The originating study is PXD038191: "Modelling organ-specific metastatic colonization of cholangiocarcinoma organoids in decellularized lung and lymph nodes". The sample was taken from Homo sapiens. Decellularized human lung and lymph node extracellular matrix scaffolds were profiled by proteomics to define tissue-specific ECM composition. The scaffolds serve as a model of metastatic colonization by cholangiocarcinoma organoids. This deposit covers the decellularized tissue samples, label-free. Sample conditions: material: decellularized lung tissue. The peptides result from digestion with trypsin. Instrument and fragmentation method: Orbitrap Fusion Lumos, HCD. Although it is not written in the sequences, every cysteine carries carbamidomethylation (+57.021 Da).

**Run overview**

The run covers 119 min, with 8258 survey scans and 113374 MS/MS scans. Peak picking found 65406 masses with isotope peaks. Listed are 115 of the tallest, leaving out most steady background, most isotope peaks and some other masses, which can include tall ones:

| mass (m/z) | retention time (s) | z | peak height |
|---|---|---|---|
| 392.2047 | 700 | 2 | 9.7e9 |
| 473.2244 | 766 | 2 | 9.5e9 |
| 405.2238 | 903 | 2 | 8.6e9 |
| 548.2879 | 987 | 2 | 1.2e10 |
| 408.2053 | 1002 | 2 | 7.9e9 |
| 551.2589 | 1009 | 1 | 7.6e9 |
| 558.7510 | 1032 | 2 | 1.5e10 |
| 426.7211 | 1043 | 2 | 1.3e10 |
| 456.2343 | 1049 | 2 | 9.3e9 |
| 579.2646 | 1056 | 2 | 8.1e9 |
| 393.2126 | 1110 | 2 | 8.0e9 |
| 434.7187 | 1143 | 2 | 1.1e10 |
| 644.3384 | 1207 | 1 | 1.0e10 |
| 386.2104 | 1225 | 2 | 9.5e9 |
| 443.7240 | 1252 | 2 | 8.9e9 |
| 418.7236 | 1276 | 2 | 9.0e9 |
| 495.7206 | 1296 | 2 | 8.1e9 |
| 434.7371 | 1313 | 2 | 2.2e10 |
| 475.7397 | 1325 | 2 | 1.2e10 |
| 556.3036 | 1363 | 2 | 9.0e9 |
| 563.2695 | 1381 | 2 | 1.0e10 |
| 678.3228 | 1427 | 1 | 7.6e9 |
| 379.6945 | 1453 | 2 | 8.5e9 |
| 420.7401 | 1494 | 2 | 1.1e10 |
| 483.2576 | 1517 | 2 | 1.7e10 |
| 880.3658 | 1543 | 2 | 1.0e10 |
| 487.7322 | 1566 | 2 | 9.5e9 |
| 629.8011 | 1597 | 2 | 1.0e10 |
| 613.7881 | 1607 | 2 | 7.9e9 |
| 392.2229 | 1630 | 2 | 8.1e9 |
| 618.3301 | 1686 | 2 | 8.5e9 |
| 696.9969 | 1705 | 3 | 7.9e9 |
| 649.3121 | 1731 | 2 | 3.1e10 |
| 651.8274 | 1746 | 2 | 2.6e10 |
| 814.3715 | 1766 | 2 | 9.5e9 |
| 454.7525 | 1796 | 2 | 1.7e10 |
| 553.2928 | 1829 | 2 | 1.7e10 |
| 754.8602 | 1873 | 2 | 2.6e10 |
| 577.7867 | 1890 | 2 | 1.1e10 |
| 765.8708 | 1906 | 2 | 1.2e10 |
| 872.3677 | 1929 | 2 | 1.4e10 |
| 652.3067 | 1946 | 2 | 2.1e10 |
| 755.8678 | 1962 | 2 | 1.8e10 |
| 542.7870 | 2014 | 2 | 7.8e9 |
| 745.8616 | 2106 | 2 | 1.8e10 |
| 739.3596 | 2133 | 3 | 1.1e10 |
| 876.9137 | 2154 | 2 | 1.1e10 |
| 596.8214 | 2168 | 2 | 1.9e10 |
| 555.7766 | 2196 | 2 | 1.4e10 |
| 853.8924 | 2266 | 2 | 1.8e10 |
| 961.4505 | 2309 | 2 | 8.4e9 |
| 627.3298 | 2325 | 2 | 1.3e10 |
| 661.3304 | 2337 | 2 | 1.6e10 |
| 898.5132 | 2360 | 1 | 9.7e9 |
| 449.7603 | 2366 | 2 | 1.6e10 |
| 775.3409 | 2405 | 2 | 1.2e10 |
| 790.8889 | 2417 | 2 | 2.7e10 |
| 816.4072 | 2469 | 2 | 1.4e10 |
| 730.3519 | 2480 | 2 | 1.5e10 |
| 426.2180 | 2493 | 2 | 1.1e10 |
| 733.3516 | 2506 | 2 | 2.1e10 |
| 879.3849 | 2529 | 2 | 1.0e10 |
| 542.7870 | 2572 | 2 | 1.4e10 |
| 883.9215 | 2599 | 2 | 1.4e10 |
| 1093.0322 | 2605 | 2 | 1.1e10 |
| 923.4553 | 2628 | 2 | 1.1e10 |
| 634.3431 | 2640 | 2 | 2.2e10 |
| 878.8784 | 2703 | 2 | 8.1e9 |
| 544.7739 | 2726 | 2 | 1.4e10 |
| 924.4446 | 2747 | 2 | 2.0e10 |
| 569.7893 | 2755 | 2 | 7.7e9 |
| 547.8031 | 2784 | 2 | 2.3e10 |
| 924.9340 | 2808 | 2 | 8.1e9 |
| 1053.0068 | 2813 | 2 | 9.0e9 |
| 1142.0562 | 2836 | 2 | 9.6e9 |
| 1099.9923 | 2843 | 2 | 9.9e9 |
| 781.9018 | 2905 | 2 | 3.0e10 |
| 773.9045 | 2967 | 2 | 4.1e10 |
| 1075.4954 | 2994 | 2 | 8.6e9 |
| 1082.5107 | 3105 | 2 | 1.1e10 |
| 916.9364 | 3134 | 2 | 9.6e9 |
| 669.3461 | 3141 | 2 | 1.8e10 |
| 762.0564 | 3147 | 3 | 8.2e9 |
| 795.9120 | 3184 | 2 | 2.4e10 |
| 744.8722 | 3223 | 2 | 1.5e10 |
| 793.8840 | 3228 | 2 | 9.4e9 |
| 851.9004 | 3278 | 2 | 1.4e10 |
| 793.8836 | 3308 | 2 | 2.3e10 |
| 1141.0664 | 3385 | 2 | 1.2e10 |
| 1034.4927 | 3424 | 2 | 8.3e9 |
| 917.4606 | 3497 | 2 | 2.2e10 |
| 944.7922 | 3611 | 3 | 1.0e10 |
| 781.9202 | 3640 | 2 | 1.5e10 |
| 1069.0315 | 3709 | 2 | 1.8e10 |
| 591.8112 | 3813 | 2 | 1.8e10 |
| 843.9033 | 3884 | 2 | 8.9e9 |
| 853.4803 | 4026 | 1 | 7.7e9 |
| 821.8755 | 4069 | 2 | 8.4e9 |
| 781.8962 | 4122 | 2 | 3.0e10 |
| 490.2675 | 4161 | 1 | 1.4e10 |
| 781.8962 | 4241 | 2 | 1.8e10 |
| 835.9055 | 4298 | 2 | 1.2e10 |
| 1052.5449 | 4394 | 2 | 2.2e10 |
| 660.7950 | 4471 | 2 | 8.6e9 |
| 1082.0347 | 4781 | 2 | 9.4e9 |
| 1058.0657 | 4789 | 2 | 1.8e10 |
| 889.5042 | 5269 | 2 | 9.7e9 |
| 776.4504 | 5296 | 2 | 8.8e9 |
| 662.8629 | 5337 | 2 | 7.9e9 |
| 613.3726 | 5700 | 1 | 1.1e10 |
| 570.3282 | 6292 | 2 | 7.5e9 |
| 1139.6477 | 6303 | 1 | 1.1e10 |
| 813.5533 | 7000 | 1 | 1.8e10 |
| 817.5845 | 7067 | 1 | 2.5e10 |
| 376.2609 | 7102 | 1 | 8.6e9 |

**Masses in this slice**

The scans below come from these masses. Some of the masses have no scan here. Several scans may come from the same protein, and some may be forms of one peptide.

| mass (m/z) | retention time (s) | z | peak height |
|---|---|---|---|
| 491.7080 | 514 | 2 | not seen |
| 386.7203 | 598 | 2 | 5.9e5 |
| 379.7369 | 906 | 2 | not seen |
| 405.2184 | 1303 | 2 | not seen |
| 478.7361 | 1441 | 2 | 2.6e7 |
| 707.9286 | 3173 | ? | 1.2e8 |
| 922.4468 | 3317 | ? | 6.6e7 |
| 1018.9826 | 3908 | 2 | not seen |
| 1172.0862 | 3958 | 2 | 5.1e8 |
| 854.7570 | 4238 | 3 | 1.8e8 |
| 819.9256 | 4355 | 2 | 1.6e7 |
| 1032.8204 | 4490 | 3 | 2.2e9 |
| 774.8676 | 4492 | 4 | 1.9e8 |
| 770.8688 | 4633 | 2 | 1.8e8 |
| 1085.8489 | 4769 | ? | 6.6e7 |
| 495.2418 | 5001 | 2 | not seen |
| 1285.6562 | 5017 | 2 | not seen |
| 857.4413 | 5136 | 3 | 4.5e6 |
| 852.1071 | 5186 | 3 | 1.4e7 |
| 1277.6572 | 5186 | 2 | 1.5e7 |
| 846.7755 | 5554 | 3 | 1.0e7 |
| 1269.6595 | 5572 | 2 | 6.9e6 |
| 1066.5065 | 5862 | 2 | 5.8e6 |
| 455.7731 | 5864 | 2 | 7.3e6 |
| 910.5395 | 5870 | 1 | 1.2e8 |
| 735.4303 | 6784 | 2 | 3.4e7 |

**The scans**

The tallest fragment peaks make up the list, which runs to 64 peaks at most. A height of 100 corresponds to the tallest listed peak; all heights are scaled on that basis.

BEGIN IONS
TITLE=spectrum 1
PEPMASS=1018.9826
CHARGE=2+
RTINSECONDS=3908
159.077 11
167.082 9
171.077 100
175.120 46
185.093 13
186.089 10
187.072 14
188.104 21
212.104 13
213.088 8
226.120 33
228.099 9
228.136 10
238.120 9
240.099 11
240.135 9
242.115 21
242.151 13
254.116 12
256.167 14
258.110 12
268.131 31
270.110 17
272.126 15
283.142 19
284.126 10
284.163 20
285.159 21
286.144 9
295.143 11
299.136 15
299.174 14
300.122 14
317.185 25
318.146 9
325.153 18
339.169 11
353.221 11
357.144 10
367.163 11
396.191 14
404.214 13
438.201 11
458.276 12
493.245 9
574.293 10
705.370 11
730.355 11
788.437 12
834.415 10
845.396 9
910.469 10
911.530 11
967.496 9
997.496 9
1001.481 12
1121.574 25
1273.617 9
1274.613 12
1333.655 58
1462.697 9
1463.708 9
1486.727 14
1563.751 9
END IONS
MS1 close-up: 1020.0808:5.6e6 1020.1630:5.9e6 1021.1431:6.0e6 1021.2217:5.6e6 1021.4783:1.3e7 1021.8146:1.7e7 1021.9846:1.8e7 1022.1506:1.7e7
Candidate sequences: {"VN[Deamidated]ASTTEPN[Deamidated]STVEQSALMR": "45%", "VNASTTEPN[Deamidated]STVEQSALMR picked at isotope +1": "40%", "none of these": "15%"}
Fragment ions for the first candidate: y1 (175.120); y6 (705.370); y7 (834.415); y10 (1121.574); y12 (1333.655); y13 (1462.697); y14 (1563.751); b3 (286.144); b3-H2O (268.131); internal PN[Deamidated]S (300.122); y13+i (1463.708)

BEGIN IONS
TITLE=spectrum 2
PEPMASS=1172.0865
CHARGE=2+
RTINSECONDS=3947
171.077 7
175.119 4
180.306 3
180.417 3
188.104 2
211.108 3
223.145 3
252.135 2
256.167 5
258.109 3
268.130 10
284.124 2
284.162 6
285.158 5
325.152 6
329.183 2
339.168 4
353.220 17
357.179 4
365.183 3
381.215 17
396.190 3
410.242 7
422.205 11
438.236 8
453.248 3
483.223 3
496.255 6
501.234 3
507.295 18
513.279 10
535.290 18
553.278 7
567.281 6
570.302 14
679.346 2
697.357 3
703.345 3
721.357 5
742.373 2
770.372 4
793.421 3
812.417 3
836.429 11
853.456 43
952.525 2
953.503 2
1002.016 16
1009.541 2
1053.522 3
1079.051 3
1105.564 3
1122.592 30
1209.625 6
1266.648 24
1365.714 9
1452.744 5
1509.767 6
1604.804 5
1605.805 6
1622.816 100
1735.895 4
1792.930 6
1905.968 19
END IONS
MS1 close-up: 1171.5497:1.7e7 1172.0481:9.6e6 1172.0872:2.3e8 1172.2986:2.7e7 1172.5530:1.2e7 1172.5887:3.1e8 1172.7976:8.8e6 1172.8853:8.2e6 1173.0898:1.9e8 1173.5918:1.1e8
Candidate sequences: {"GEPGPP[Oxidation]GLP[Oxidation]GSVGSP[Oxidation]GVP[Oxidation]GIGPP[Oxidation]GAR": "70%", "none of these": "30%"}
Fragment ions: y1 (175.119); y5 (513.279); y6 (570.302); y9 (853.456); y10 (952.525); y11 (1009.541); y12 (1122.592); y13 (1209.625); y14 (1266.648); y15 (1365.714); y16 (1452.744); y17 (1509.767); y18 (1622.816); y19 (1735.895); y20 (1792.930); y21 (1905.968); y22(2+) (1002.016); y24(2+) (1079.051); b3 (284.124); b8 (721.357); y5-NH3 (496.255); y6-NH3 (553.278); y9-NH3 (836.429); y12-NH3 (1105.564); y18-H2O (1604.804); b8-H2O (703.345); internal P[Oxidation]G (171.077); internal PP[Oxidation] (211.108); internal PGP (252.135); internal P[Oxidation]GS (258.109); internal GPP[Oxidation] (268.130); internal P[Oxidation]GL (284.162); internal GPP[Oxidation]G (325.152); internal PP[Oxidation]GA (339.168); internal P[Oxidation]GSV (357.179); internal PGPP[Oxidation] (365.183); internal PP[Oxidation]GL (381.215); internal PGPP[Oxidation]G (422.205); internal P[Oxidation]GIGP (438.236); internal P[Oxidation]GSVGS (501.234); internal PGPP[Oxidation]GL (535.290); y18-H2O+i (1605.805)

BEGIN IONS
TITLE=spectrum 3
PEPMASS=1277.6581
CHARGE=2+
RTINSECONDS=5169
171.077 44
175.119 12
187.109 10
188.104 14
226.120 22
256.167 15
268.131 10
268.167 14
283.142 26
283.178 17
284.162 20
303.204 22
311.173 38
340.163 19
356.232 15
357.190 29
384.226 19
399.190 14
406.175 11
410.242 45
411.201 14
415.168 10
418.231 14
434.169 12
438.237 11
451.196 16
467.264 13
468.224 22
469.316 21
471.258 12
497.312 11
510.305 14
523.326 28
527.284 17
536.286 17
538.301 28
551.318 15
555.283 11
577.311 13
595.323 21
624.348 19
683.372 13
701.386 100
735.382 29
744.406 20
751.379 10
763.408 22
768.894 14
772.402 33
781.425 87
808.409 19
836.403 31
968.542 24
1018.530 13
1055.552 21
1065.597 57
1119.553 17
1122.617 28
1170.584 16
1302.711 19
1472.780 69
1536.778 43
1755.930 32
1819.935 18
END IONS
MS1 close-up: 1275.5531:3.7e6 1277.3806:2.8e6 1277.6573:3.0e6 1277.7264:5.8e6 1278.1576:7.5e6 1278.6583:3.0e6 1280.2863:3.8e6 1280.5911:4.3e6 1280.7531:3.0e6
Candidate sequences: {"GPQGQPGLP[Oxidation]GLP[Oxidation]GPM[Oxidation]GPPGLP[Oxidation]GIDGVK": "25%", "GPQGQPGLP[Oxidation]GLP[Oxidation]GP[Oxidation]MGPPGLP[Oxidation]GIDGVK": "10%", "none of these": "65%"}
Fragment ions for the first candidate: y3 (303.204); y4 (418.231); y7 (701.386); y10 (968.542); y11 (1065.597); y12 (1122.617); y16 (1536.778); y16(2+) (768.894); y19 (1819.935); b3 (283.142); b4 (340.163); b5 (468.224); b8 (735.382); b11 (1018.530); y7-H2O (683.372); y14-CH4SO (1302.711); y16-CH4SO (1472.780); y19-CH4SO (1755.930); b5-NH3 (451.196); internal P[Oxidation]GP (268.131); internal PGL (268.167); internal GLP[Oxidation] (284.162); internal P[Oxidation]GID (399.190); internal PQGQ (411.201); internal P[Oxidation]GPM[Oxidation] (415.168); internal PGLP[Oxidation]G (438.237); internal PGLP[Oxidation]GL (551.318); internal P[Oxidation]GIDGV (555.283)

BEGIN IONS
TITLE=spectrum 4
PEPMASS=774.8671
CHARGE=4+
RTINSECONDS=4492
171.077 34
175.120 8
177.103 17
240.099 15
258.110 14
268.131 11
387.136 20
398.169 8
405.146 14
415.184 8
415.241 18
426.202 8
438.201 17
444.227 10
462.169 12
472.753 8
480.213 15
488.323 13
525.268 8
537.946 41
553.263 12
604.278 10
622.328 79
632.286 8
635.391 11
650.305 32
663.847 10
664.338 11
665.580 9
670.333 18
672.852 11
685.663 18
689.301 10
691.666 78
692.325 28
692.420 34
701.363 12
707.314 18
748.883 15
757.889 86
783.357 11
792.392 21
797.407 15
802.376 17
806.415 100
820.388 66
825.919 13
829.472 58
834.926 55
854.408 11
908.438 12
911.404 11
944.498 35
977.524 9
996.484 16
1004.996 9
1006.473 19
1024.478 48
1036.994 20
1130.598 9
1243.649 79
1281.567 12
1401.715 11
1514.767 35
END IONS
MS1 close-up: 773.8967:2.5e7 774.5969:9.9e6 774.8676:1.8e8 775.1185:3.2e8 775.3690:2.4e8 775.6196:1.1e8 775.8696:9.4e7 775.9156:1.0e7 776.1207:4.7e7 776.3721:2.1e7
Candidate sequences: {"GFP[Oxidation]GPP[Oxidation]GPDGLP[Oxidation]GSM[Oxidation]GPP[Oxidation]GTP[Oxidation]SVDHGFLVTR": "55%", "none of these": "45%"}
Fragment ions: y1 (175.120); y4 (488.323); y5 (635.391); y7 (829.472); y7(2+) (415.241); y8 (944.498); y8(2+) (472.753); y10 (1130.598); y11 (1243.649); y11(2+) (622.328); y12(2+) (672.852); y13 (1401.715); y13(2+) (701.363); y14 (1514.767); y14(2+) (757.889); y15(2+) (806.415); y15(3+) (537.946); y16(2+) (834.926); y17(2+) (908.438); y20(2+) (1036.994); y20(3+) (691.666); b11 (1024.478); y12-H2O(2+) (663.847); y12-NH3(2+) (664.338); y14-H2O(2+) (748.883); y15-H2O(2+) (797.407); y16-H2O(2+) (825.919); y20-CH4SO(2+) (1004.996); b11-H2O (1006.473); a2 (177.103); a11 (996.484); internal P[Oxidation]G (171.077); internal P[Oxidation]GS-H2O (240.099); internal P[Oxidation]GS (258.110); internal P[Oxidation]GP (268.131); internal P[Oxidation]GSM[Oxidation] (405.146); internal P[Oxidation]SVD (415.184); internal P[Oxidation]GPP[Oxidation]G (438.201); internal P[Oxidation]GSM[Oxidation]G (462.169); internal PP[Oxidation]GPD (480.213); internal P[Oxidation]GPDGL (553.263)

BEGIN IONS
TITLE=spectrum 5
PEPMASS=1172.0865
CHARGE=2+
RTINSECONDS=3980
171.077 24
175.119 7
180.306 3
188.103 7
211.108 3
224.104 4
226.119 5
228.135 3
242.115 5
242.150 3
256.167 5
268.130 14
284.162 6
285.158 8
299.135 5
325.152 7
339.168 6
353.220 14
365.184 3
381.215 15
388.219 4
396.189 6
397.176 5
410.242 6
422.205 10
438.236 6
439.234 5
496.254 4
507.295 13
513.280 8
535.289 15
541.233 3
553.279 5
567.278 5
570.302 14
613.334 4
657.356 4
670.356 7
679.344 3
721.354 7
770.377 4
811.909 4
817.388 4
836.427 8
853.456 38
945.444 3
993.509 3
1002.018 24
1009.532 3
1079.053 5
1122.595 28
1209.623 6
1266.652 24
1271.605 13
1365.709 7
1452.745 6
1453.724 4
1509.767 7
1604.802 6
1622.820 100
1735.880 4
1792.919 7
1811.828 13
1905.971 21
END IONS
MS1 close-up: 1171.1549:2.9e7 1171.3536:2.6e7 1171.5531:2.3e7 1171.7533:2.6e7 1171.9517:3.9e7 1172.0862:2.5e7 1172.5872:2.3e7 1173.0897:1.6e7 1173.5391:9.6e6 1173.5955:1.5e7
Candidate sequences: {"GEPGPP[Oxidation]GLP[Oxidation]GSVGSP[Oxidation]GVP[Oxidation]GIGPP[Oxidation]GAR": "70%", "none of these": "30%"}
Fragment ions: y1 (175.119); y5 (513.280); y6 (570.302); y9 (853.456); y11 (1009.532); y12 (1122.595); y13 (1209.623); y14 (1266.652); y15 (1365.709); y16 (1452.745); y17 (1509.767); y18 (1622.820); y18(2+) (811.909); y19 (1735.880); y20 (1792.919); y21 (1905.971); y22(2+) (1002.018); y24(2+) (1079.053); b8 (721.354); y5-NH3 (496.254); y6-NH3 (553.279); y9-NH3 (836.427); y18-H2O (1604.802); y22-NH3(2+) (993.509); internal P[Oxidation]G (171.077); internal PP[Oxidation] (211.108); internal GIG (228.135); internal P[Oxidation]GA (242.115); internal GPP[Oxidation] (268.130); internal P[Oxidation]GL (284.162); internal GPP[Oxidation]G (325.152); internal PP[Oxidation]GA (339.168); internal PGPP[Oxidation] (365.184); internal PP[Oxidation]GL (381.215); internal PGPP[Oxidation]G (422.205); internal P[Oxidation]GIGP (438.236); internal PGPP[Oxidation]GL (535.289)

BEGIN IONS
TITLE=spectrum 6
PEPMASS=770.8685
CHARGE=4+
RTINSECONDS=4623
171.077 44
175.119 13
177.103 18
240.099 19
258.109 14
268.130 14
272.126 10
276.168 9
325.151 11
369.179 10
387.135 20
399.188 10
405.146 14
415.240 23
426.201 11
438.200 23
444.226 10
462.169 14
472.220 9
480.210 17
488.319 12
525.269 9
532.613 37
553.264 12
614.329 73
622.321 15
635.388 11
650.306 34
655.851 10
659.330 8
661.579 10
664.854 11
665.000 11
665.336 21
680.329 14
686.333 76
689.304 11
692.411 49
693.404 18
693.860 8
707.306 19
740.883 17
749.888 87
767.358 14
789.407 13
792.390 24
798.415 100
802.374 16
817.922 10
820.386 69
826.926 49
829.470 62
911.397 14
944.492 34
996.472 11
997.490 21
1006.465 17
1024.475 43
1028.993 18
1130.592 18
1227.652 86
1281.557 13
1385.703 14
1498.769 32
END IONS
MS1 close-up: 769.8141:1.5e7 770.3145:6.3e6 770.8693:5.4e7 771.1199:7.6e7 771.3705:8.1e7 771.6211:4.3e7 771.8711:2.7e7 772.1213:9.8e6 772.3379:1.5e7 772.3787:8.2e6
Candidate sequences: {"GFP[Oxidation]GPP[Oxidation]GPDGLP[Oxidation]GSM[Oxidation]GPP[Oxidation]GTPSVDHGFLVTR": "60%", "none of these": "40%"}
Fragment ions: y1 (175.119); y2 (276.168); y4 (488.319); y5 (635.388); y6 (692.411); y7 (829.470); y7(2+) (415.240); y8 (944.492); y10 (1130.592); y11 (1227.652); y11(2+) (614.329); y12(2+) (664.854); y14 (1498.769); y14(2+) (749.888); y15(2+) (798.415); y15(3+) (532.613); y16(2+) (826.926); y20(2+) (1028.993); y20(3+) (686.333); b5 (472.220); b10 (911.397); b11 (1024.475); y12-H2O(2+) (655.851); y14-H2O(2+) (740.883); y15-H2O(2+) (789.407); y16-H2O(2+) (817.922); b11-H2O (1006.465); a2 (177.103); a5 (444.226); internal P[Oxidation]G (171.077); internal P[Oxidation]GS-H2O (240.099); internal P[Oxidation]GS (258.109); internal P[Oxidation]GP (268.130); internal P[Oxidation]GT (272.126); internal GPP[Oxidation]G (325.151); internal PP[Oxidation]GT (369.179); internal DGLP[Oxidation] (399.188); internal P[Oxidation]GSM[Oxidation] (405.146); internal P[Oxidation]GPP[Oxidation]G (438.200); internal P[Oxidation]GSM[Oxidation]G (462.169); internal PP[Oxidation]GPD (480.210); internal P[Oxidation]GPDGL (553.264)

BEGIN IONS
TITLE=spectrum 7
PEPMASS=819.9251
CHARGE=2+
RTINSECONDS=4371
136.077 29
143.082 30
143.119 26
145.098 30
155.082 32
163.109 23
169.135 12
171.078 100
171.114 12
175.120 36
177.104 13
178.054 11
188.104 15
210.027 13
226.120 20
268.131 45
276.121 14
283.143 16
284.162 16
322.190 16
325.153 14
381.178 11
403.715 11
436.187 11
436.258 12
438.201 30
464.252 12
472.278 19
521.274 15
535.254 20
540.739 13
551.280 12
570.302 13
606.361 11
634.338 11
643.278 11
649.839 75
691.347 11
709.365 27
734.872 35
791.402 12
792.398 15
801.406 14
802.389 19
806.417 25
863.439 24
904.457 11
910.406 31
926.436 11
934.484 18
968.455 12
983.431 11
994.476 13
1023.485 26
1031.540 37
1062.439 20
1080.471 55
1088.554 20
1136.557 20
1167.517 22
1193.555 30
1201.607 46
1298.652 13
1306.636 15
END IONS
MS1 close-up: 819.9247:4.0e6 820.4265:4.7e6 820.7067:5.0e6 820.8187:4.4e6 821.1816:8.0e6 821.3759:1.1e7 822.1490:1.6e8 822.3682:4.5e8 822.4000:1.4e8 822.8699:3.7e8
Candidate sequences: {"GLP[Oxidation]GPP[Oxidation]GPP[Oxidation]GP[Oxidation]YDIIK": "70%", "none of these": "30%"}
Fragment ions: y8 (934.484); y9 (1031.540); y10 (1088.554); y11 (1201.607); y12 (1298.652); y12(2+) (649.839); y14(2+) (734.872); y15(2+) (791.402); b2 (171.114); b3 (284.162); b6 (551.280); y5-NH3 (634.338); a2 (143.119); internal P[Oxidation]GP (268.131); internal GPP[Oxidation]G (325.153); internal P[Oxidation]GPP[Oxidation] (381.178); internal P[Oxidation]GPP[Oxidation]GP (535.254); imm(Y) (136.077)

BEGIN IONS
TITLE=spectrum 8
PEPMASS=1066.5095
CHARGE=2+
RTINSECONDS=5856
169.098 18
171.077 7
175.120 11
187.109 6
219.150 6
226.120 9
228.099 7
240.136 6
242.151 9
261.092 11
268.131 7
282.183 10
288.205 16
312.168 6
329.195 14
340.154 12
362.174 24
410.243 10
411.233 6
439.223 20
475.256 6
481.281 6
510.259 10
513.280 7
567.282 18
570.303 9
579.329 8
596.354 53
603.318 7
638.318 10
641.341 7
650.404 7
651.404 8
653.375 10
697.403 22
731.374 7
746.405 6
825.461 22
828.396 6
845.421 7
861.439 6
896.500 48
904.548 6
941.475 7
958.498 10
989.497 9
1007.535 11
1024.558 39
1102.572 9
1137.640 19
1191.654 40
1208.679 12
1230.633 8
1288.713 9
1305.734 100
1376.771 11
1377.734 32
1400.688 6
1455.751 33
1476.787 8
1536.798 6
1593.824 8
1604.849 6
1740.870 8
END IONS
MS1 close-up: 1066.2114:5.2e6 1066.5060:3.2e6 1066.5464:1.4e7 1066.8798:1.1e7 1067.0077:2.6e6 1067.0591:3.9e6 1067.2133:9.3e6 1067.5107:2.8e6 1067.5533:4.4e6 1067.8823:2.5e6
Candidate sequences: {"MEMPSTPQQLQN[Deamidated]LTEDIR": "90%"}
Fragment ions: y1 (175.120); y2 (288.205); y6 (746.405); y7 (861.439); y8 (989.497); y9 (1102.572); y10 (1230.633); y12 (1455.751); y15 (1740.870); b2 (261.092)

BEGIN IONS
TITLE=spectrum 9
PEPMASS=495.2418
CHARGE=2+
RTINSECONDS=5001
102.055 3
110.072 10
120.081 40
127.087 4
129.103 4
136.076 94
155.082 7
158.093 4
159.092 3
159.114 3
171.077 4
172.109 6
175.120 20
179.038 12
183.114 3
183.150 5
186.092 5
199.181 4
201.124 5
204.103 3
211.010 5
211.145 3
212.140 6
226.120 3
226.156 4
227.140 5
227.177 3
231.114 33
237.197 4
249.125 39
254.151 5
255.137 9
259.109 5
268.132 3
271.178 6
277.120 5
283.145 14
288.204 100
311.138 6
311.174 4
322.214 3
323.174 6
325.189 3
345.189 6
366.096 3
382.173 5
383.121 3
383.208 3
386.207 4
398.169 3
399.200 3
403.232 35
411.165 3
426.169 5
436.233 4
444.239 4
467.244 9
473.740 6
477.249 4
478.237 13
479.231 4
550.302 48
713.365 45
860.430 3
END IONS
Candidate sequences: {"EFYFDLR": "99%"}
Fragment ions: y1 (175.120); y2 (288.204); y3 (403.232); y4 (550.302); y5 (713.365); y6 (860.430); b2 (277.120); y1-NH3 (158.093); y2-NH3 (271.178); y3-NH3 (386.207); b2-H2O (259.109); a1 (102.055); a2 (249.125); internal FY-CO (283.145); internal FY (311.138); internal YFD (426.169); imm(F) (120.081); imm(Y) (136.076)

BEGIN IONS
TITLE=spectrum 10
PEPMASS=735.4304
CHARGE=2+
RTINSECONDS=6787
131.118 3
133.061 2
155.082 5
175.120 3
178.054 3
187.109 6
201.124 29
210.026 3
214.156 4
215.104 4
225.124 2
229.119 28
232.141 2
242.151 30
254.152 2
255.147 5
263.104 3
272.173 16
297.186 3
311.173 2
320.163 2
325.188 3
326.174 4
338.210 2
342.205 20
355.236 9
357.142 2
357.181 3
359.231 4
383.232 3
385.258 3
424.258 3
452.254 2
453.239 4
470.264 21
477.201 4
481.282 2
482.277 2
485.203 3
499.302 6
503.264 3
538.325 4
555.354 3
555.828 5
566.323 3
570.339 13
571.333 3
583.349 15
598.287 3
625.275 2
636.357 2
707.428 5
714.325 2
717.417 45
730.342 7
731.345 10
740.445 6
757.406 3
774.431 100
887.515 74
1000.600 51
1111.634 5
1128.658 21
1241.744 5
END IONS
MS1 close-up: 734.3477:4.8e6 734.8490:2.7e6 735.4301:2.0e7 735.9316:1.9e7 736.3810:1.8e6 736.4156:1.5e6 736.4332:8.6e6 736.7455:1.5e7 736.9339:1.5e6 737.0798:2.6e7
Candidate sequences: {"DILQLIGFANLPR": "99%"}
Fragment ions: y1 (175.120); y2 (272.173); y3 (385.258); y4 (499.302); y5 (570.339); y7 (774.431); y8 (887.515); y9 (1000.600); y10 (1128.658); y11 (1241.744); b2 (229.119); b3 (342.205); b4 (470.264); b5 (583.349); y2-NH3 (255.147); y4-NH3 (482.277); y7-NH3 (757.406); y10-NH3 (1111.634); b4-H2O (452.254); b4-NH3 (453.239); b5-NH3 (566.323); a2 (201.124); a5 (555.354); internal LQ-CO (214.156); internal LQ (242.151); internal NLP (325.188); internal ILQ (355.236)

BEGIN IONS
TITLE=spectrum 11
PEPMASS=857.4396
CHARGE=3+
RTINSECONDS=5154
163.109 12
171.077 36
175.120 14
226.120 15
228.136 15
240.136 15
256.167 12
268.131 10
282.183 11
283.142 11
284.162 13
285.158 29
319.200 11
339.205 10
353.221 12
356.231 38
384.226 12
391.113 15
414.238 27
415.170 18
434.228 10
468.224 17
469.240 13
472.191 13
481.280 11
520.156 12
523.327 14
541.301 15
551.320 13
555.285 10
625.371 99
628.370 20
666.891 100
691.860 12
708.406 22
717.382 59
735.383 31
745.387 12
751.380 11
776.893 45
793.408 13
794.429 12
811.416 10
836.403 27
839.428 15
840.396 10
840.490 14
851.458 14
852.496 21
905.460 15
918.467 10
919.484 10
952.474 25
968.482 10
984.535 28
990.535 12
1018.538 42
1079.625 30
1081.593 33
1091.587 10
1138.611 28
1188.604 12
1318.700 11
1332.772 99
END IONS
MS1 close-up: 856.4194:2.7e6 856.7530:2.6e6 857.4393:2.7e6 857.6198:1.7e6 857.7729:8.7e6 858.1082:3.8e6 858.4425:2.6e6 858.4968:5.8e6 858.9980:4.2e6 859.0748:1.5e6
Candidate sequences: unidentified

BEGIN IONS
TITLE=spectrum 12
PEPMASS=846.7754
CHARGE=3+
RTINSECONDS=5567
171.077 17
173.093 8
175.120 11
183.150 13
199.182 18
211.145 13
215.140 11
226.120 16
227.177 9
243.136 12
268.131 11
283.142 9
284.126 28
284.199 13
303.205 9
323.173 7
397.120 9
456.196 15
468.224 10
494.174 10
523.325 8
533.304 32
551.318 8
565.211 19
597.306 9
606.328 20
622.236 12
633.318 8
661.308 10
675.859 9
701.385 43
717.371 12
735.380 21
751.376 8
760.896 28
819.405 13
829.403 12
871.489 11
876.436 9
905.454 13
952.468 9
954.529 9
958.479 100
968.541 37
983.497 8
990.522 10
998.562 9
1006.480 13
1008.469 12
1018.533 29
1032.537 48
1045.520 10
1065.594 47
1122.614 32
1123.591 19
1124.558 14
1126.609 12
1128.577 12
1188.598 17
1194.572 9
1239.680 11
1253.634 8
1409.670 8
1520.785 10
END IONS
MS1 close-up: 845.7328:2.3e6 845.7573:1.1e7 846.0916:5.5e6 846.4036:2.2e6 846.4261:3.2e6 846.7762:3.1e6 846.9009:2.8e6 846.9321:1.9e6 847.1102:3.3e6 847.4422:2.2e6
Candidate sequences: {"GPQGQPGLP[Oxidation]GLP[Oxidation]GPMGPPGLP[Oxidation]GIDGVK": "70%", "none of these": "30%"}
Fragment ions: y3 (303.205); y7 (701.385); y9 (871.489); y10 (968.541); y11 (1065.594); y11(2+) (533.304); y12 (1122.614); y14(2+) (675.859); y16 (1520.785); y16(2+) (760.896); y24(2+) (1128.577); b3 (283.142); b5 (468.224); b8 (735.380); b10 (905.454); b11 (1018.533); b13 (1188.598); b8-H2O (717.371); internal P[Oxidation]GP (268.131); internal P[Oxidation]GPMG (456.196); internal PGLP[Oxidation]GL (551.318)

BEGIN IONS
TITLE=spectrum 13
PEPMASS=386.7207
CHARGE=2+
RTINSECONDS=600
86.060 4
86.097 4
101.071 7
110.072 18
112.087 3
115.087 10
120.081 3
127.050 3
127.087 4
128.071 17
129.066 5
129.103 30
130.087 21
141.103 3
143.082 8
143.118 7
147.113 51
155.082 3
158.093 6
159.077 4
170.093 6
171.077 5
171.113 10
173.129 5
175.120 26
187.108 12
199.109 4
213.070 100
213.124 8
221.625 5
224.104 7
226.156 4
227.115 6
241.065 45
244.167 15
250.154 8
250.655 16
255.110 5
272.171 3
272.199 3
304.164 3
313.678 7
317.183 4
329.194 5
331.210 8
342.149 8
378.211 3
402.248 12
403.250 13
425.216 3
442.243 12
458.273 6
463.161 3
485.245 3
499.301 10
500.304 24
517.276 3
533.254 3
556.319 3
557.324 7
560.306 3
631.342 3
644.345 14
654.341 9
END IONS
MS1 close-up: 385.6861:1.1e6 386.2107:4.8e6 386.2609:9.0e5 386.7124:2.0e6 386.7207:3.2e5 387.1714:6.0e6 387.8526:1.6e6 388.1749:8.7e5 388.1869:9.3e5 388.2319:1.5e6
Candidate sequences: {"AALDNLR": "40%", "GVGQ[Deamidated]AAIR": "15%", "none of these": "45%"}
Fragment ions for the first candidate: y1 (175.120); y3 (402.248); y4 (517.276); b2 (143.082); y1-NH3 (158.093); a2 (115.087); prec-NH3(2+) (378.211); imm(L/I) (86.097); imm(R-NH3) (112.087)

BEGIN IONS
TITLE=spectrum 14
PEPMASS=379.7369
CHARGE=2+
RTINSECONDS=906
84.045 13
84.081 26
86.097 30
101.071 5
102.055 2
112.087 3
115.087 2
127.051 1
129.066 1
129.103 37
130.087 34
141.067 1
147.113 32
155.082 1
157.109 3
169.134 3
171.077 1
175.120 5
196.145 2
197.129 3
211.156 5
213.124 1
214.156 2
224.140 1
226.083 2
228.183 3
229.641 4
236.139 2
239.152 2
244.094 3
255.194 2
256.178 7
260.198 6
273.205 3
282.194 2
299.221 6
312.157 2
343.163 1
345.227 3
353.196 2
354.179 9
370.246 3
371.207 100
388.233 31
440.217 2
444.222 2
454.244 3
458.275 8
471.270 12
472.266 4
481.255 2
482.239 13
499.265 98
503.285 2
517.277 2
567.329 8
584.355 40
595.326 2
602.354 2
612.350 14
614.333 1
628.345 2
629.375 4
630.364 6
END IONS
Candidate sequences: {"RVGGTLR": "85%", "none of these": "15%"}
Fragment ions: y1 (175.120); b2 (256.178); b5 (471.270); b5(2+) (236.139); b6 (584.355); y1-H2O (157.109); b2-NH3 (239.152); b4-NH3 (353.196); b5-NH3 (454.244); b6-NH3 (567.329); a2 (228.183); imm(L/I) (86.097); imm(R-NH3) (112.087)

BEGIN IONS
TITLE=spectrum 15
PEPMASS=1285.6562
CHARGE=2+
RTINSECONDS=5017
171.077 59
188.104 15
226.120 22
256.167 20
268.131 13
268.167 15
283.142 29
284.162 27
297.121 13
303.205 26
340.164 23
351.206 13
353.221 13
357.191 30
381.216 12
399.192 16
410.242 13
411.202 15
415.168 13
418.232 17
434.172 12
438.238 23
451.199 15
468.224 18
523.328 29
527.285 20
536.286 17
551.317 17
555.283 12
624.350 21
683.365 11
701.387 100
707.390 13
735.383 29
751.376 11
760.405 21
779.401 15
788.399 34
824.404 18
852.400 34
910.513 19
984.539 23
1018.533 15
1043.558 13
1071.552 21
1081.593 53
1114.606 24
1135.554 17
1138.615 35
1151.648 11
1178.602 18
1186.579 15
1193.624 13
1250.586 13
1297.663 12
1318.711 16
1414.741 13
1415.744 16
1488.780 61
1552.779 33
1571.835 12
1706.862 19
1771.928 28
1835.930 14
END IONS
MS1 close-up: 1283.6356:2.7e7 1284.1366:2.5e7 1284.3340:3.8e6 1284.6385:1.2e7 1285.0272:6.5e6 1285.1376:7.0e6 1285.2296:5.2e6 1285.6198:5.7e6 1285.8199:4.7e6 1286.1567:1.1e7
Candidate sequences: {"GPQGQPGLP[Oxidation]GLP[Oxidation]GPM[Oxidation]GPP[Oxidation]GLP[Oxidation]GIDGVK": "20%", "GPQGQPGLP[Oxidation]GLP[Oxidation]GP[Oxidation]MGPP[Oxidation]GLP[Oxidation]GIDGVK": "15%", "none of these": "65%"}
Fragment ions for the first candidate: y3 (303.205); y4 (418.232); y7 (701.387); y10 (984.539); y11 (1081.593); y12 (1138.615); y16 (1552.779); y19 (1835.930); b3 (283.142); b4 (340.164); b5 (468.224); b8 (735.383); b11 (1018.533); y14-CH4SO (1318.711); y16-CH4SO (1488.780); y19-CH4SO (1771.928); b5-NH3 (451.199); a8 (707.390); internal P[Oxidation]GP (268.131); internal PGL (268.167); internal GLP[Oxidation] (284.162); internal PGLP[Oxidation] (381.216); internal P[Oxidation]GID (399.192); internal PQGQ (411.202); internal P[Oxidation]GPM[Oxidation] (415.168); internal PGLP[Oxidation]G (438.238); internal P[Oxidation]GIDGV (555.283)

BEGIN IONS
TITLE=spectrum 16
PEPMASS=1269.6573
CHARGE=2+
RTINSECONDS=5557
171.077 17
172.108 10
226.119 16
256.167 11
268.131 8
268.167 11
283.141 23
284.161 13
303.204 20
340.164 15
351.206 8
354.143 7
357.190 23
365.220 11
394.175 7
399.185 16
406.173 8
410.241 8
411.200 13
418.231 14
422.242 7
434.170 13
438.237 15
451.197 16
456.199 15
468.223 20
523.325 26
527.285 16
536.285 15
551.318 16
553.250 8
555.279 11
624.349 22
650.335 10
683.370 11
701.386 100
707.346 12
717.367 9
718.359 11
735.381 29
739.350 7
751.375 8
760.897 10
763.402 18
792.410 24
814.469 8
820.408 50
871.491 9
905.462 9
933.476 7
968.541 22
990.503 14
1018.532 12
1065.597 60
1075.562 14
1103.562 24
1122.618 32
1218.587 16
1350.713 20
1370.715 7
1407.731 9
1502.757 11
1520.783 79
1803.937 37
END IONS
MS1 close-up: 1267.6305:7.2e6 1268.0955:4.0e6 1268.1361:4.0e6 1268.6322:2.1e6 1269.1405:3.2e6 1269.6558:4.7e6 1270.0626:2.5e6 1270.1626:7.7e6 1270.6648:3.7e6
Candidate sequences: {"GPQGQPGLP[Oxidation]GLP[Oxidation]GPMGPPGLP[Oxidation]GIDGVK": "75%", "none of these": "25%"}
Fragment ions: y3 (303.204); y4 (418.231); y7 (701.386); y8 (814.469); y9 (871.491); y10 (968.541); y11 (1065.597); y12 (1122.618); y14 (1350.713); y15 (1407.731); y16 (1520.783); y16(2+) (760.897); y19 (1803.937); b3 (283.141); b4 (340.164); b5 (468.223); b8 (735.381); b11 (1018.532); y7-H2O (683.370); b5-NH3 (451.197); b8-H2O (717.367); b8-NH3 (718.359); internal P[Oxidation]G (171.077); internal PQ (226.119); internal P[Oxidation]GP (268.131); internal PGL (268.167); internal GLP[Oxidation] (284.161); internal PPGL (365.220); internal PQGQ (411.200); internal PGLP[Oxidation]G (438.237); internal PGLP[Oxidation]GL (551.318); internal P[Oxidation]GPMGP (553.250); internal P[Oxidation]GIDGV (555.279)

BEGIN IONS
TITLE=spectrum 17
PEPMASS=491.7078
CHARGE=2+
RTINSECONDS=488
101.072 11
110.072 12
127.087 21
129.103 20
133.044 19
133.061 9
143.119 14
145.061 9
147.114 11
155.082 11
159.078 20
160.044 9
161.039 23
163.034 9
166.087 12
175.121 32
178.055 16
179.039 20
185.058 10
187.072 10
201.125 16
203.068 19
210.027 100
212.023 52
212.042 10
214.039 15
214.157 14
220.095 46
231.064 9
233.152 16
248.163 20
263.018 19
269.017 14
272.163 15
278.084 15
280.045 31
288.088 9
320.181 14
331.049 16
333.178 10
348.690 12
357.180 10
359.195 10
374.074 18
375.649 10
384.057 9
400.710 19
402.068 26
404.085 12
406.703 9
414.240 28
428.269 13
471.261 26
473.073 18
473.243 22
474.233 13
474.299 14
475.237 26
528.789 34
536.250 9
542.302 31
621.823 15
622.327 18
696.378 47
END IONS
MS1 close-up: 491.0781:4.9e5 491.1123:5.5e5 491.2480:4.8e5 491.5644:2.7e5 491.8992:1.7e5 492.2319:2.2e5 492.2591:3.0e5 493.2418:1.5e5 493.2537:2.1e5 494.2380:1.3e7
Candidate sequences: none found

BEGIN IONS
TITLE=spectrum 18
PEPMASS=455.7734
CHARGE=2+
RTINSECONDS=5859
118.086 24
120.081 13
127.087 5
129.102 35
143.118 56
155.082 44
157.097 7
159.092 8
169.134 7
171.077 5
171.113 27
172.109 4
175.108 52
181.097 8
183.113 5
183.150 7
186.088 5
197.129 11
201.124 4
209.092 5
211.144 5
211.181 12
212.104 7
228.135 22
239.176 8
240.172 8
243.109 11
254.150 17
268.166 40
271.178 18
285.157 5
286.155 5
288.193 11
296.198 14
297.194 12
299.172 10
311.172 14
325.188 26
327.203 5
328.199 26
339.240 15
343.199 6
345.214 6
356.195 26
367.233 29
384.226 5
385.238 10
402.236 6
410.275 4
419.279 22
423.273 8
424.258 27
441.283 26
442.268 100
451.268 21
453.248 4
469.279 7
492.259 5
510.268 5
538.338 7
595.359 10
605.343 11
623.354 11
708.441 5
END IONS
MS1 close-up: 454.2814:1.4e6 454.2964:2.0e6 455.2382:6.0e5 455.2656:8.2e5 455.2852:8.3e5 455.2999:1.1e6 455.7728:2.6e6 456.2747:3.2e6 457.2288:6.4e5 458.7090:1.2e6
Candidate sequences: {"GLPGLQGVIG": "90%", "GLPGLQGIVG": "5%"}
Fragment ions for the first candidate: y3 (288.193); y4 (345.214); b2 (171.113); b3 (268.166); b4 (325.188); b7 (623.354); y4-H2O (327.203); b7-H2O (605.343); a2 (143.118); a3 (240.172); a4 (297.194); a7 (595.359)

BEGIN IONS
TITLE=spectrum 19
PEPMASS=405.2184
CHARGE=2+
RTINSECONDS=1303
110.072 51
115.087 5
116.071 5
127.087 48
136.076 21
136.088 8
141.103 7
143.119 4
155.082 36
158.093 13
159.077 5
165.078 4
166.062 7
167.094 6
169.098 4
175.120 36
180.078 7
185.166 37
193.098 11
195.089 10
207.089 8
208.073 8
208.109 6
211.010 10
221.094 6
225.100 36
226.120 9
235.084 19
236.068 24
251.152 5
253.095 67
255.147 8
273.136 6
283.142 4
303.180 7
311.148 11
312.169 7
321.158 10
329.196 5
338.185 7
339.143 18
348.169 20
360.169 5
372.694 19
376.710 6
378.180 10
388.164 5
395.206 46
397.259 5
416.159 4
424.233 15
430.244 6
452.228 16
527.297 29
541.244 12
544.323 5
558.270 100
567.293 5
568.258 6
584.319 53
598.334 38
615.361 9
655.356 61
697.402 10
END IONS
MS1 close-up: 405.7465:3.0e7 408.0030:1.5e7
Candidate sequences: {"GPAGPTGPR": "99%"}
Fragment ions: y1 (175.120); y3 (329.196); y4 (430.244); y5 (527.297); y6 (584.319); y7 (655.356); y8(2+) (376.710); b2 (155.082); b3 (226.120); b4 (283.142); y1-NH3 (158.093); y2-NH3 (255.147); y3-NH3 (312.169); y6-NH3 (567.293); b3-H2O (208.109); a2 (127.087)

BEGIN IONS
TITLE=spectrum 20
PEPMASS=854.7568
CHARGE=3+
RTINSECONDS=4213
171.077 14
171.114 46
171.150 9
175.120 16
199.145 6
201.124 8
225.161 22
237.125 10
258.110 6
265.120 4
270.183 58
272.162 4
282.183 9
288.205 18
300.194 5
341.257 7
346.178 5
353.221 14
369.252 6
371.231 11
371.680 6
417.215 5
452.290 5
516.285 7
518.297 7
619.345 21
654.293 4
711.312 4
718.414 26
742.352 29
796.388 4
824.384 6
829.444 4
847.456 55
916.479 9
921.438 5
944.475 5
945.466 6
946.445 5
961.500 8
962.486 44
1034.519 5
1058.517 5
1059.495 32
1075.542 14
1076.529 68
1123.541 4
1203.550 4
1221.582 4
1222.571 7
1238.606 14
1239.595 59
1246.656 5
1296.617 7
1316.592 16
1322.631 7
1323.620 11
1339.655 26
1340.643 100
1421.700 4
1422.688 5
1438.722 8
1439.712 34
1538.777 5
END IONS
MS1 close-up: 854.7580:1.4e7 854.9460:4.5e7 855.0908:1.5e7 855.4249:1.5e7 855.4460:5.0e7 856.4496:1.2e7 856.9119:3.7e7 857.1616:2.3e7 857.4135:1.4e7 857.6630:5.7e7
Candidate sequences: {"IVPLP[Oxidation]GP[Oxidation]P[Oxidation]GAEGLP[Oxidation]GSP[Oxidation]GFP[Oxidation]GPQGDR": "20%", "IVP[Oxidation]LP[Oxidation]GPP[Oxidation]GAEGLP[Oxidation]GSP[Oxidation]GFP[Oxidation]GPQGDR": "15%", "none of these": "65%"}
Fragment ions for the first candidate: y1 (175.120); y7 (742.352); y7(2+) (371.680); y9 (946.445); y10 (1059.495); y12 (1203.550); y13 (1316.592)

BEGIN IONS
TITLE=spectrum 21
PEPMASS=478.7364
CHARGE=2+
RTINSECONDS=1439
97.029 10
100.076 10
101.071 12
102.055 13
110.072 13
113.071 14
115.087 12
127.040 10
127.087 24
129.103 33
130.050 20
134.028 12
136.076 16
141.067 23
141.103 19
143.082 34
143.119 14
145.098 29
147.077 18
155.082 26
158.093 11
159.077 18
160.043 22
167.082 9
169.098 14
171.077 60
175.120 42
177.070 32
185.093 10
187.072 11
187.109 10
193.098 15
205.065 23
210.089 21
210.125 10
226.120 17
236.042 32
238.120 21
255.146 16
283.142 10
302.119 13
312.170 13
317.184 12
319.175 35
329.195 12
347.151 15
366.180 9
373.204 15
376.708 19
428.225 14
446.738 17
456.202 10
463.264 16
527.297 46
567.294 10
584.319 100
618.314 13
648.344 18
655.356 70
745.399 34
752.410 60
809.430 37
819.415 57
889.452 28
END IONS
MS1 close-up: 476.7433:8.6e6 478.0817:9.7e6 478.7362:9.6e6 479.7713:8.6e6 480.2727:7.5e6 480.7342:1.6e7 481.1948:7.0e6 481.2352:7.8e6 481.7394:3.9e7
Relative to scan 19, this peptide measures about 147.04 Da heavier. Shared peaks include scan 19's y1, y3, y5, y6, y7 and y8(2+). Moved by the same mass: scan 19's b2 to 302.119 (b3 here).
Candidate sequences: {"M[Oxidation]GPAGPTGPR": "99%"}
Fragment ions: y1 (175.120); y3 (329.195); y5 (527.297); y6 (584.319); y7 (655.356); y8 (752.410); y8(2+) (376.708); y9 (809.430); b2 (205.065); b3 (302.119); y1-NH3 (158.093); y2-NH3 (255.146); y3-NH3 (312.170); y6-NH3 (567.294); y7-H2O(2+) (319.175); b2-CH4SO (141.067); b3-CH4SO (238.120); b5-CH4SO (366.180); a2 (177.070); prec-CH4SO(2+) (446.738); internal GPA (226.120); internal GPAG (283.142)

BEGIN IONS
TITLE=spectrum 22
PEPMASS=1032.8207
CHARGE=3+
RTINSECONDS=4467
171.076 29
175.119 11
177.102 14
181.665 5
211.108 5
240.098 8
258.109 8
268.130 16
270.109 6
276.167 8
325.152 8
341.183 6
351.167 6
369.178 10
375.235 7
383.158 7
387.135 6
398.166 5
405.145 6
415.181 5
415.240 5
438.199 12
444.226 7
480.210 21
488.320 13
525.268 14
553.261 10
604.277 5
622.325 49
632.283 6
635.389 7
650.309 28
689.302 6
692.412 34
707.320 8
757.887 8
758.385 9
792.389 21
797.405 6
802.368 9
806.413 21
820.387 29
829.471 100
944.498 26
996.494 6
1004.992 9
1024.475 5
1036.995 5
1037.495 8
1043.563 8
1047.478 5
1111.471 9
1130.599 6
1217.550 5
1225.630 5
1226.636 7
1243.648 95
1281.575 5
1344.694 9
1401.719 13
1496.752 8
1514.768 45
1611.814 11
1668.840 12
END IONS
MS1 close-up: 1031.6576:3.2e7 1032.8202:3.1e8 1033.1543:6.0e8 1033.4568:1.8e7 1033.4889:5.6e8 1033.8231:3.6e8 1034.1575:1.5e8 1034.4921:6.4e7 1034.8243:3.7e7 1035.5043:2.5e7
Candidate sequences: {"GFP[Oxidation]GPP[Oxidation]GPDGLP[Oxidation]GSM[Oxidation]GPP[Oxidation]GTP[Oxidation]SVDHGFLVTR": "60%", "none of these": "40%"}
Fragment ions: y1 (175.119); y2 (276.167); y3 (375.235); y4 (488.320); y5 (635.389); y6 (692.412); y7 (829.471); y7(2+) (415.240); y8 (944.498); y9 (1043.563); y10 (1130.599); y11 (1243.648); y11(2+) (622.325); y12 (1344.694); y13 (1401.719); y14 (1514.768); y14(2+) (757.887); y15 (1611.814); y15(2+) (806.413); y16 (1668.840); y20(2+) (1036.995); b11 (1024.475); b14 (1281.575); y11-H2O (1225.630); y14-H2O (1496.752); y15-H2O(2+) (797.405); y20-CH4SO(2+) (1004.992); a2 (177.102); internal P[Oxidation]G (171.076); internal PP[Oxidation] (211.108); internal P[Oxidation]GS-H2O (240.098); internal P[Oxidation]GS (258.109); internal P[Oxidation]GP (268.130); internal GPD (270.109); internal GPP[Oxidation]G (325.152); internal GLP[Oxidation]G (341.183); internal PP[Oxidation]GT (369.178); internal P[Oxidation]GPD (383.158); internal P[Oxidation]GSM[Oxidation] (405.145); internal P[Oxidation]SVD (415.181); internal P[Oxidation]GPP[Oxidation]G (438.199); internal PP[Oxidation]GPD (480.210); internal P[Oxidation]GPDGL (553.261); y14(2+)+i (758.385); y20(2+)+i (1037.495); y11-H2O+i (1226.636)

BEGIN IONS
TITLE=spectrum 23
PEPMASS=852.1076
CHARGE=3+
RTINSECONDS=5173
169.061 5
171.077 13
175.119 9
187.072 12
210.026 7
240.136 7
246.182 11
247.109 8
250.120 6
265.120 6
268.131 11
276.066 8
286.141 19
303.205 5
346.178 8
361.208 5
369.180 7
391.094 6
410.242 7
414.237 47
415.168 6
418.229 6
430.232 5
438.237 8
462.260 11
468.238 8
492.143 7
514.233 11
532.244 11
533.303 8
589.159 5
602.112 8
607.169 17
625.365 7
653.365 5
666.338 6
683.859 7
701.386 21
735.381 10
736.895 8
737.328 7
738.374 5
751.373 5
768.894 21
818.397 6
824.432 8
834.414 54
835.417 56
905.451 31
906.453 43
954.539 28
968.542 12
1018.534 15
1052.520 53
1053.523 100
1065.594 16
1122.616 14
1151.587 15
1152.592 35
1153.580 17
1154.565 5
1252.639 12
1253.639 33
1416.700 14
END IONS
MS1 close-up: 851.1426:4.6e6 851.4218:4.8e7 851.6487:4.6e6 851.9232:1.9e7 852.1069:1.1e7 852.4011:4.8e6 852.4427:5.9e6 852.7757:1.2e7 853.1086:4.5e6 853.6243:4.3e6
Candidate sequences: {"GPQGQPGLP[Oxidation]GLP[Oxidation]GPM[Oxidation]GPPGLP[Oxidation]GIDGVK": "15%", "GPQGQP[Oxidation]GLPGLP[Oxidation]GPM[Oxidation]GPPGLP[Oxidation]GIDGVK": "10%", "GPQGQPGLP[Oxidation]GLP[Oxidation]GP[Oxidation]MGPPGLP[Oxidation]GIDGVK": "5%", "none of these": "70%"}
Fragment ions for the first candidate: y2 (246.182); y3 (303.205); y4 (418.229); y7 (701.386); y10 (968.542); y11 (1065.594); y11(2+) (533.303); y12 (1122.616); y14(2+) (683.859); y16(2+) (768.894); b8 (735.381); b10 (905.451); b11 (1018.534); y13-NH3 (1252.639); y16-CH4SO(2+) (736.895)

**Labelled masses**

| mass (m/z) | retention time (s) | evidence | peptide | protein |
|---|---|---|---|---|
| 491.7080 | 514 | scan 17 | unknown | - |
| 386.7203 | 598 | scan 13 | AALDNLR (only a guess) | - |
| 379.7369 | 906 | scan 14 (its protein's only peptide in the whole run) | RVGGTLR | SNX17 (rests on one peptide) |
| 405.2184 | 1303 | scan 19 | GPAGPTGPR | COL4A1 |
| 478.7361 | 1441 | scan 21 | M[Oxidation]GPAGPTGPR | COL4A1 |
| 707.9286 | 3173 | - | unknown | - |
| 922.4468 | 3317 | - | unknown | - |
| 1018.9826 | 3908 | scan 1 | VN[Deamidated]ASTTEPN[Deamidated]STVEQSALMR (uncertain) | LAMB1 |
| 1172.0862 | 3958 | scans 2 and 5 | GEPGPP[Oxidation]GLP[Oxidation]GSVGSP[Oxidation]GVP[Oxidation]GIGPP[Oxidation]GAR (uncertain) | COL4A1, if the peptide is right |
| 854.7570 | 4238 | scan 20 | IVPLP[Oxidation]GP[Oxidation]P[Oxidation]GAEGLP[Oxidation]GSP[Oxidation]GFP[Oxidation]GPQGDR (only a guess) | COL4A1, if the peptide is right |
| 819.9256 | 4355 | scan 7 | GLP[Oxidation]GPP[Oxidation]GPP[Oxidation]GP[Oxidation]YDIIK (uncertain) | COL4A1, if the peptide is right |
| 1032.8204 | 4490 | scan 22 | GFP[Oxidation]GPP[Oxidation]GPDGLP[Oxidation]GSM[Oxidation]GPP[Oxidation]GTP[Oxidation]SVDHGFLVTR (uncertain) | COL4A1, if the peptide is right |
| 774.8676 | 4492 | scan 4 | GFP[Oxidation]GPP[Oxidation]GPDGLP[Oxidation]GSM[Oxidation]GPP[Oxidation]GTP[Oxidation]SVDHGFLVTR (uncertain) | COL4A1, if the peptide is right |
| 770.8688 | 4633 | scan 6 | GFP[Oxidation]GPP[Oxidation]GPDGLP[Oxidation]GSM[Oxidation]GPP[Oxidation]GTPSVDHGFLVTR (uncertain) | COL4A1, if the peptide is right |
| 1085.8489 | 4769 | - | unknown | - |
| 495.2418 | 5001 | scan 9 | EFYFDLR | COL4A1 |
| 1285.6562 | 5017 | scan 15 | GPQGQPGLP[Oxidation]GLP[Oxidation]GPM[Oxidation]GPP[Oxidation]GLP[Oxidation]GIDGVK (only a guess) | COL4A1, if the peptide is right |
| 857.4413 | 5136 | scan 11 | unknown | - |
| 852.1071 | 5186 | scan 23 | GPQGQPGLP[Oxidation]GLP[Oxidation]GPM[Oxidation]GPPGLP[Oxidation]GIDGVK (only a guess) | COL4A1, if the peptide is right |
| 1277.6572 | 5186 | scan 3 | GPQGQPGLP[Oxidation]GLP[Oxidation]GPM[Oxidation]GPPGLP[Oxidation]GIDGVK (only a guess) | COL4A1, if the peptide is right |
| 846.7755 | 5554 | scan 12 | GPQGQPGLP[Oxidation]GLP[Oxidation]GPMGPPGLP[Oxidation]GIDGVK (uncertain) | COL4A1, if the peptide is right |
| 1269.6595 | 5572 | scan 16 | GPQGQPGLP[Oxidation]GLP[Oxidation]GPMGPPGLP[Oxidation]GIDGVK (uncertain) | COL4A1, if the peptide is right |
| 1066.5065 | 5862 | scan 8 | MEMPSTPQQLQN[Deamidated]LTEDIR | LAMB1 |
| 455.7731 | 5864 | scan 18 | GLPGLQGVIG | COL4A1 |
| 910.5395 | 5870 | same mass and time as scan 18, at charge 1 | GLPGLQGVIG | COL4A1 |
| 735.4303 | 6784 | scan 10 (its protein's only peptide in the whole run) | DILQLIGFANLPR | SEMA3G (rests on one peptide) |

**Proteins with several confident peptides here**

- Scans 1 and 8: 2 peptides of Laminin subunit beta-1 (LAMB1, P07942). These scans cover residues 1335-1353 and 1531-1548 of its 1786 residues.
- Scans 9, 18, 19 and 21: 4 peptides of Collagen alpha-1(IV) chain (COL4A1, P02462). These scans cover residues 52-61, 532-538 and 1410-1419 of its 1669 residues. Scans 2, 3, 4, 5, 6, 7, 12, 15, 16, 20, 22 and 23 may belong here too.